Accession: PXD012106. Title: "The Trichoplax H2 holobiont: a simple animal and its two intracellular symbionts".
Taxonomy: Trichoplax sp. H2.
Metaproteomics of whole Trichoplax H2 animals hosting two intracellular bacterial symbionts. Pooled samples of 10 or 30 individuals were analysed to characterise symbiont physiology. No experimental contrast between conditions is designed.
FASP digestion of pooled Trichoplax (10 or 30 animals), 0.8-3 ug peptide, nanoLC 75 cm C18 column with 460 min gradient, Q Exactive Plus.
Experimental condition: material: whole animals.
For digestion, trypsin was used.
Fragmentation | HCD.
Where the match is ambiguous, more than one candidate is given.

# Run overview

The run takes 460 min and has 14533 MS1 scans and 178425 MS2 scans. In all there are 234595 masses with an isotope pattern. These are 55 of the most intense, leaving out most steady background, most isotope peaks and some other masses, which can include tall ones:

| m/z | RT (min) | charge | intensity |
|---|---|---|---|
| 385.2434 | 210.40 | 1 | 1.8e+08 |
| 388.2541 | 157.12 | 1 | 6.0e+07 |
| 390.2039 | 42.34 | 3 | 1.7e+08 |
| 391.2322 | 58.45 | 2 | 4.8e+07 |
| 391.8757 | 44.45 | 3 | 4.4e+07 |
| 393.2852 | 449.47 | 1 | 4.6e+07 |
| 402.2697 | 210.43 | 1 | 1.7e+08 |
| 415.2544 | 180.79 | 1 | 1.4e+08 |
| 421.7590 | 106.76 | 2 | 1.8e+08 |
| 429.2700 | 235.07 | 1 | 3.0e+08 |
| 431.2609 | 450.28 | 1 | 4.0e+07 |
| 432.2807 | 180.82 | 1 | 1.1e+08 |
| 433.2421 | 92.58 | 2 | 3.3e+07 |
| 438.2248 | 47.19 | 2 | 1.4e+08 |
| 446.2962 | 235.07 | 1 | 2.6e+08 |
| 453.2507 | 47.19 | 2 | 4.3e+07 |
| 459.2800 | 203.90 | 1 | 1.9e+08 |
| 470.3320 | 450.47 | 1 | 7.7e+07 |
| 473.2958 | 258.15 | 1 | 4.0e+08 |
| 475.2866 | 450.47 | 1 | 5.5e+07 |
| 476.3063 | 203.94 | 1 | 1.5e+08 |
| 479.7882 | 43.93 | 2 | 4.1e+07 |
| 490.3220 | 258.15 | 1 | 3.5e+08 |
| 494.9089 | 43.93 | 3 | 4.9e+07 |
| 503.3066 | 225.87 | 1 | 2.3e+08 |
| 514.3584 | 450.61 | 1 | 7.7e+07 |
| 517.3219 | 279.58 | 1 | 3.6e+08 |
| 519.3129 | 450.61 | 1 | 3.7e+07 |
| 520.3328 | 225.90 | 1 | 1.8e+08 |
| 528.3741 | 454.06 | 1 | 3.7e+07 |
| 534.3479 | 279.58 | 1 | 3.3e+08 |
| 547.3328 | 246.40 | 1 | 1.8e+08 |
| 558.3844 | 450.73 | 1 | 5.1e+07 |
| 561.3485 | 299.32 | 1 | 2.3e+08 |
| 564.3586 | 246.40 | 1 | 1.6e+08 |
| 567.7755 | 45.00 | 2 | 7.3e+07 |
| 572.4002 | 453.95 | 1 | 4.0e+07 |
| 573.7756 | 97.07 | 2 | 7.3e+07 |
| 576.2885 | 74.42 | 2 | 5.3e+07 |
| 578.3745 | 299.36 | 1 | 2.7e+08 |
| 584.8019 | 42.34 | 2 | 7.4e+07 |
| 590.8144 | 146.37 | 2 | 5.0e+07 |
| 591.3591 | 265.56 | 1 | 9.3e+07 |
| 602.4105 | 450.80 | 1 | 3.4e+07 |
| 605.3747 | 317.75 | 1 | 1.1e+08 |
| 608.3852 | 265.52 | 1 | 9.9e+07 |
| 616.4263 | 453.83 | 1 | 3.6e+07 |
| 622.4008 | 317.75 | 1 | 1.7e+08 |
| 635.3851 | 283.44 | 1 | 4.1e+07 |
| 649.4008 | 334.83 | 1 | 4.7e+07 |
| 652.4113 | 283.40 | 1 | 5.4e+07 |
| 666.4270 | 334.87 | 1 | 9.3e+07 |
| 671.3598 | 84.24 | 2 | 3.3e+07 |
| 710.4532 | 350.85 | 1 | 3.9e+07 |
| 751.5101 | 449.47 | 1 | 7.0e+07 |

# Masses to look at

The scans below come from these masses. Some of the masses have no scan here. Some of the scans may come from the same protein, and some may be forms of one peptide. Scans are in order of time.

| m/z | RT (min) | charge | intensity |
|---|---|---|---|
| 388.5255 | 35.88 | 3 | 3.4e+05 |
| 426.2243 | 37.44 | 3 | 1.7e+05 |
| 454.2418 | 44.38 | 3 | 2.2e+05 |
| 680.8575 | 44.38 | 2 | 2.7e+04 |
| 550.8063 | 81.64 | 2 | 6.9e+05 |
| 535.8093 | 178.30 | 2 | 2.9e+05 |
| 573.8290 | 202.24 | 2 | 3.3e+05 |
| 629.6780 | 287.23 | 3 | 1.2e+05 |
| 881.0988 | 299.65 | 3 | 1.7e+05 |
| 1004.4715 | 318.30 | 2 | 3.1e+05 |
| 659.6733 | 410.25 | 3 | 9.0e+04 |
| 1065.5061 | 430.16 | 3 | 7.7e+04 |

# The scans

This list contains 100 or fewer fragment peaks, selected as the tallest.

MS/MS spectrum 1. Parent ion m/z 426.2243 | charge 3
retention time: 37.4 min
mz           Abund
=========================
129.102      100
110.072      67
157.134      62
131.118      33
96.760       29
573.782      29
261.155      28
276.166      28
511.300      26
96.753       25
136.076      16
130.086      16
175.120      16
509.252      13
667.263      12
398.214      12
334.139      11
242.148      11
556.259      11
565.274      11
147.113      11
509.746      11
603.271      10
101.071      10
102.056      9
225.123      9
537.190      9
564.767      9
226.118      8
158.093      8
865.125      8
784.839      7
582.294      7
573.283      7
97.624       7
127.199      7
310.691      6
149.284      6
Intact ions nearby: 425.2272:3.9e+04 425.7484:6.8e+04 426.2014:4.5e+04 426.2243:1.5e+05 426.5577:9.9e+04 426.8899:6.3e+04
Identified fragments: imm Q = 101.07, imm H = 110.07, y1-18 = 129.10, y1-17 = 130.09, y1 = 147.11, b2-17 = 225.12, b2 = 242.15, y2 = 261.16, y3 = 398.21, y8-17^2+ = 509.75, y4 = 511.30, y9-17^2+ = 573.78, y9^2+ = 582.29
Candidates, best first:
1) IQQC[Carbamidomethyl]HVLHNK: 99%

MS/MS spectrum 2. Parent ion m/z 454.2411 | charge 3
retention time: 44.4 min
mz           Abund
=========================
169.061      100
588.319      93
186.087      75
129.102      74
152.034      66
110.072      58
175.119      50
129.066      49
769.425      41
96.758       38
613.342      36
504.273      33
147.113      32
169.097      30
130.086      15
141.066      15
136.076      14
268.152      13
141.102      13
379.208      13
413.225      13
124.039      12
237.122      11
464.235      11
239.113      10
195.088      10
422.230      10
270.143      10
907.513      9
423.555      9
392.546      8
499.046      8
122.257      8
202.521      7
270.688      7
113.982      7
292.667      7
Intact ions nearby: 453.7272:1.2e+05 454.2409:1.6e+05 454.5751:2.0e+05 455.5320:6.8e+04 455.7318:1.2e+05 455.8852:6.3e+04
Identified fragments: imm H = 110.07, internal PA-28 = 141.10, b2-17 = 169.06, internal PA = 169.10, y1 = 175.12, b2 = 186.09, internal HG = 195.09, internal TH = 239.11, internal PAT = 270.14, y11^3+ = 392.55, y3 = 413.23, y9^2+ = 504.27, y11^2+ = 588.32, y5 = 613.34, y7 = 769.43
Candidates, best first:
1) GQPATHGVSLTHR: 99%

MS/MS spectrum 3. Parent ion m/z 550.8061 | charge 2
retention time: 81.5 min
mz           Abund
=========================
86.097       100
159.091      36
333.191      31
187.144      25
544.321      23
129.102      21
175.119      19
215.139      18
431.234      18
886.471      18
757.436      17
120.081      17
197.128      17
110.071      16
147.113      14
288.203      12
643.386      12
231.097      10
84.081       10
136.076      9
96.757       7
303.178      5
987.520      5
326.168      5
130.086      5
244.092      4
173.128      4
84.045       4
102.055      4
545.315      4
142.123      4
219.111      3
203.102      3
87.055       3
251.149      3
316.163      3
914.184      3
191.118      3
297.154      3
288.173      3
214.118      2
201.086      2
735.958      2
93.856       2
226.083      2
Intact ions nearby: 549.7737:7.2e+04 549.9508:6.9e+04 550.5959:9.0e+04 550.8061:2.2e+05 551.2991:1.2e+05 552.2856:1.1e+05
Identified fragments: imm E-18 = 84.05, imm L/I = 86.10, imm N = 87.06, imm E = 102.06, y1 = 175.12, a2 = 187.14, b2-18 = 197.13, internal TE-28 = 203.10, internal NV = 214.12, b2 = 215.14, internal EN-18 = 226.08, internal TE = 231.10, internal EN = 244.09, y2 = 303.18, b3-18 = 326.17, y3 = 431.23, y4 = 544.32, y5 = 643.39, y6 = 757.44, y7 = 886.47, y8 = 987.52
Candidates, best first:
1) ITENVIQQR: 99%

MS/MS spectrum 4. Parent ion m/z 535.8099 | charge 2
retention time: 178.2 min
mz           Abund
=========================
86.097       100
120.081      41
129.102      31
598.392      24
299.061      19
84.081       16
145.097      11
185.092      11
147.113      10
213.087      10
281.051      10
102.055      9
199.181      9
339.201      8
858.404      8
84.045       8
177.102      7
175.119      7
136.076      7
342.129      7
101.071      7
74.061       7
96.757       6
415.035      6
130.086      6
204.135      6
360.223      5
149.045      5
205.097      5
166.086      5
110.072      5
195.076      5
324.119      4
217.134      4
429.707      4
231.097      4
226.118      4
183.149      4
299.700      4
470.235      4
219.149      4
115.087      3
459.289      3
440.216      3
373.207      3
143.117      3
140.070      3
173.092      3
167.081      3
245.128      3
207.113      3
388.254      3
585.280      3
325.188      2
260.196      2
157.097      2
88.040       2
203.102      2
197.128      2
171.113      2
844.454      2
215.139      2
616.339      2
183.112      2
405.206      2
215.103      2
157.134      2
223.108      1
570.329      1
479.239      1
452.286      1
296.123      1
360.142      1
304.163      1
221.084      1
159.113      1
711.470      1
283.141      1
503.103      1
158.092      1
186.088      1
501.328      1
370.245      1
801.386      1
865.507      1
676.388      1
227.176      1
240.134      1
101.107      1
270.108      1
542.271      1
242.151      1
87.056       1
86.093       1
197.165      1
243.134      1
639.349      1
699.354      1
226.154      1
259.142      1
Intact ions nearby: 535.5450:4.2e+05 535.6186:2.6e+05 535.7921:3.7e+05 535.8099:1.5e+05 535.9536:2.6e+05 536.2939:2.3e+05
Identified fragments: imm T = 74.06, imm E-18 = 84.05, imm K-17 = 84.08, imm L/I = 86.10, imm Q = 101.07, imm K = 101.11, a1 = 102.06, y1-18 = 129.10, y1-17 = 130.09, y1 = 147.11, a2 = 203.10, b2-18 = 213.09, b2 = 231.10, y2 = 260.20, y5^2+ = 299.70, internal PLQ = 339.20, b3-18 = 342.13, b3 = 360.14, y3-18 = 370.25, y3 = 388.25, internal IPLQ = 452.29, y5 = 598.39, y6 = 711.47
Candidates, best first:
1) ETEIPLQLK: 98%
Further peaks fit a co-eluting peptide: ILKPQVDAIGFVGTGTHTER, charge 4, m/z 535.54; its peaks: y1 = 175.12, b2 = 227.18, y2 = 304.16, y3 = 405.21, y4 = 542.27, y7 = 801.39, y8 = 858.40

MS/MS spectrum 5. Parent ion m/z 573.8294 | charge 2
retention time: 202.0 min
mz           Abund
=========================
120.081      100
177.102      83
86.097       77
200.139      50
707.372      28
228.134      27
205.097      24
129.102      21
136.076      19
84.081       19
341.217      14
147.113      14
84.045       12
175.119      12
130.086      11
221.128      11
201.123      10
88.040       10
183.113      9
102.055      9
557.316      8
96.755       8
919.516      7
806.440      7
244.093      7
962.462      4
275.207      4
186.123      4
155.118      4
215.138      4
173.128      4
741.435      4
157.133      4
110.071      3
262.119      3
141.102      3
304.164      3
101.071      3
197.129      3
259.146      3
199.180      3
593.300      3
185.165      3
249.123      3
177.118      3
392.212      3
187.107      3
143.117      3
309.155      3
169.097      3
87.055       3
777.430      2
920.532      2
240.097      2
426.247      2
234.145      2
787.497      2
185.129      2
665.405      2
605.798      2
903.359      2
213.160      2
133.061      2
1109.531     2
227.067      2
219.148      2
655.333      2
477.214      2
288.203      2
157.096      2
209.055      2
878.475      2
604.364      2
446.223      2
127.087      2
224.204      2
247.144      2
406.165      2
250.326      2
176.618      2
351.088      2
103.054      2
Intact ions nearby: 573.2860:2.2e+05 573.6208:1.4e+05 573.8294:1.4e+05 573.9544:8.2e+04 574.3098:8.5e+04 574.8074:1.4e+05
Identified fragments: imm K-17 = 84.08, imm L/I = 86.10, a1 = 87.06, imm F = 120.08, y1-18 = 129.10, y1-17 = 130.09, internal PA-28 = 141.10, y1 = 147.11, internal PA = 169.10, internal LV-28 = 185.17, internal VP = 197.13, a2 = 200.14, internal LV = 213.16, b2 = 228.13, y2 = 234.15, b3 = 341.22, y4 = 392.21, y7 = 707.37, y8 = 806.44, y9 = 919.52
Candidates, best first:
1) NILVPAFSASK: 99%

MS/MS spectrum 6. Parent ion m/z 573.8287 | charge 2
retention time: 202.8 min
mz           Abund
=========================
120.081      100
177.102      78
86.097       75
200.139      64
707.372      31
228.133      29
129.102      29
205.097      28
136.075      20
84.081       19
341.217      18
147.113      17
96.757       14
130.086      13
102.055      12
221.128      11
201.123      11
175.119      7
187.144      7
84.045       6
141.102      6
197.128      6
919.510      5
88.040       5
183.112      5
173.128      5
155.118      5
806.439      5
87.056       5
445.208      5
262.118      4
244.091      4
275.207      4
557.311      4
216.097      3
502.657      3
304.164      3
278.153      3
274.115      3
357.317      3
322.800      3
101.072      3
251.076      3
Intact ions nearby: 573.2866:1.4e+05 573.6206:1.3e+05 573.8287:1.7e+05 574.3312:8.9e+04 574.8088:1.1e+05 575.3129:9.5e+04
The same precursor as scan 5. The peaks in common include scan 5's b2, b3, y1, y7 and y8.
Identified fragments: imm K-17 = 84.08, imm L/I = 86.10, a1 = 87.06, imm F = 120.08, y1-18 = 129.10, y1-17 = 130.09, y1 = 147.11, internal VP = 197.13, a2 = 200.14, b2 = 228.13, b3 = 341.22, y7 = 707.37, y8 = 806.44
Candidates, best first:
1) NILVPAFSASK: 90%

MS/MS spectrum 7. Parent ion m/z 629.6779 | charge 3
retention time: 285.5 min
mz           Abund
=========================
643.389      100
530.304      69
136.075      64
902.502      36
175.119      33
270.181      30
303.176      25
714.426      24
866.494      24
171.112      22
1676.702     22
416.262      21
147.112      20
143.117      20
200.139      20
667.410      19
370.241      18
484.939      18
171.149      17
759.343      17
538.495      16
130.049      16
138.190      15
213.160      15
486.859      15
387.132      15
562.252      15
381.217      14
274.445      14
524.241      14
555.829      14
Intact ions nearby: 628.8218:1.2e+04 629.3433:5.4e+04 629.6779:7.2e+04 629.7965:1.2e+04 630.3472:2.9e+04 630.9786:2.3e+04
Identified fragments: no ion series assigned
Candidates, best first: no reliable match

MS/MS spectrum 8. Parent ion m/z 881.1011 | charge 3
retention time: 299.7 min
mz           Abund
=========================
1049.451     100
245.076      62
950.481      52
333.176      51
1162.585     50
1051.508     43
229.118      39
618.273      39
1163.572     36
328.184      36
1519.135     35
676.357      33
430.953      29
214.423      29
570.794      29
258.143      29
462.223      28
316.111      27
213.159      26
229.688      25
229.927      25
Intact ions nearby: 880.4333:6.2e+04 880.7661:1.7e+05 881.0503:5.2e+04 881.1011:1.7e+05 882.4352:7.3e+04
Identified fragments: no ion series assigned
Candidates, best first: no reliable match

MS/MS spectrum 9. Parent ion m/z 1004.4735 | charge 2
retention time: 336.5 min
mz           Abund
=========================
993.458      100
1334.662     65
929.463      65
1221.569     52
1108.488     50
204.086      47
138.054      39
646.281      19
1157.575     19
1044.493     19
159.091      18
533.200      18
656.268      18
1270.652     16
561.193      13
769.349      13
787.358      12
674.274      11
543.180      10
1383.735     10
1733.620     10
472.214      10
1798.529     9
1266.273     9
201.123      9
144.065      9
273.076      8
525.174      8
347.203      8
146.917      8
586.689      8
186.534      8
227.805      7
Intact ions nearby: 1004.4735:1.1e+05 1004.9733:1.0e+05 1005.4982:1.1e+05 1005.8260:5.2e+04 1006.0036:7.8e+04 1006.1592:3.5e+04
Identified fragments: no ion series assigned
Candidates, best first: unassigned

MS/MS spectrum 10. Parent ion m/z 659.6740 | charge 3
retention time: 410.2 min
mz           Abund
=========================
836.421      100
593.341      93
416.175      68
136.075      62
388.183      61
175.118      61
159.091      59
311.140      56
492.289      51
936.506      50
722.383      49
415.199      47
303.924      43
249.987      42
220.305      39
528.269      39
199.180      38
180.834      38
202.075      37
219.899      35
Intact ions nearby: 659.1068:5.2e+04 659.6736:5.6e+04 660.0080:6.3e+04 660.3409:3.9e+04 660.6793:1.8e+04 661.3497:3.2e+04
Identified fragments: imm W = 159.09, y1 = 175.12, a4 = 388.18, internal LWD = 415.20, b4 = 416.18, y4 = 492.29, y5 = 593.34, y6 = 722.38, y7 = 836.42
Candidates, best first:
1) DSNVILWDVVNETGLFR: 90%

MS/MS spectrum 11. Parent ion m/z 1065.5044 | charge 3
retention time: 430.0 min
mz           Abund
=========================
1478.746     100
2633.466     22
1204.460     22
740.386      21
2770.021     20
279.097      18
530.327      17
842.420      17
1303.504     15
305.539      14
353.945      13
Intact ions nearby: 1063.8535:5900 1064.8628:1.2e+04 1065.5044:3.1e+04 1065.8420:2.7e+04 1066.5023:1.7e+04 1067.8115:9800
Identified fragments: internal YD = 279.10, b10 = 1204.46, b11 = 1303.50, y12 = 1478.75
Candidates, best first:
1) C[Carbamidomethyl]PDPNDLNYDVIGELPYLEMVVEETLR isolated at M+1: 55%

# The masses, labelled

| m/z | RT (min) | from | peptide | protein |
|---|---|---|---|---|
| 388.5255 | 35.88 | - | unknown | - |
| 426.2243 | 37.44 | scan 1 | IQQC[Carbamidomethyl]HVLHNK | Large ribosomal subunit protein uL3m (B3RVX6) |
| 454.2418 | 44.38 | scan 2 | GQPATHGVSLTHR | Large ribosomal subunit protein uL3m (B3RVX6) |
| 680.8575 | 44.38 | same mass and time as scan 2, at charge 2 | GQPATHGVSLTHR | Large ribosomal subunit protein uL3m (B3RVX6) |
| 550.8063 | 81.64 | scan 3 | ITENVIQQR | Cytochrome P450 (B3RXH3) |
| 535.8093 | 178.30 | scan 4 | ETEIPLQLK | Cytochrome P450 (B3RXH3) |
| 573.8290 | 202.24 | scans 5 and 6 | NILVPAFSASK | Cytochrome P450 (B3RXH3) |
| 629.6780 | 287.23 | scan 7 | unknown | - |
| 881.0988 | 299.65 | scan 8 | unknown | - |
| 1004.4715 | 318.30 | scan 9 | unknown | - |
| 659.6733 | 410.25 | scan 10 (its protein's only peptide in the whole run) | DSNVILWDVVNETGLFR | Small-subunit processome Utp12 domain-containing protein (B3S9K7) (rests on one peptide) |
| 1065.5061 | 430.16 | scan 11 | C[Carbamidomethyl]PDPNDLNYDVIGELPYLEMVVEETLR isolated at M+1 (uncertain) | Cytochrome P450 (B3RXH3), if the peptide is right |

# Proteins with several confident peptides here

- Scans 1 and 2: 2 peptides of Large ribosomal subunit protein uL3m (TRIADDRAFT_3973, B3RVX6, Trichoplax adhaerens). These scans cover residues 42-51 and 143-155 of its 250 residues.
- Scans 3, 4, 5 and 6: 3 peptides of Cytochrome P450 (TRIADDRAFT_56209, B3RXH3, Trichoplax adhaerens). These scans cover residues 144-154, 261-269 and 476-484 of its 503 residues. Scan 11 may belong here too.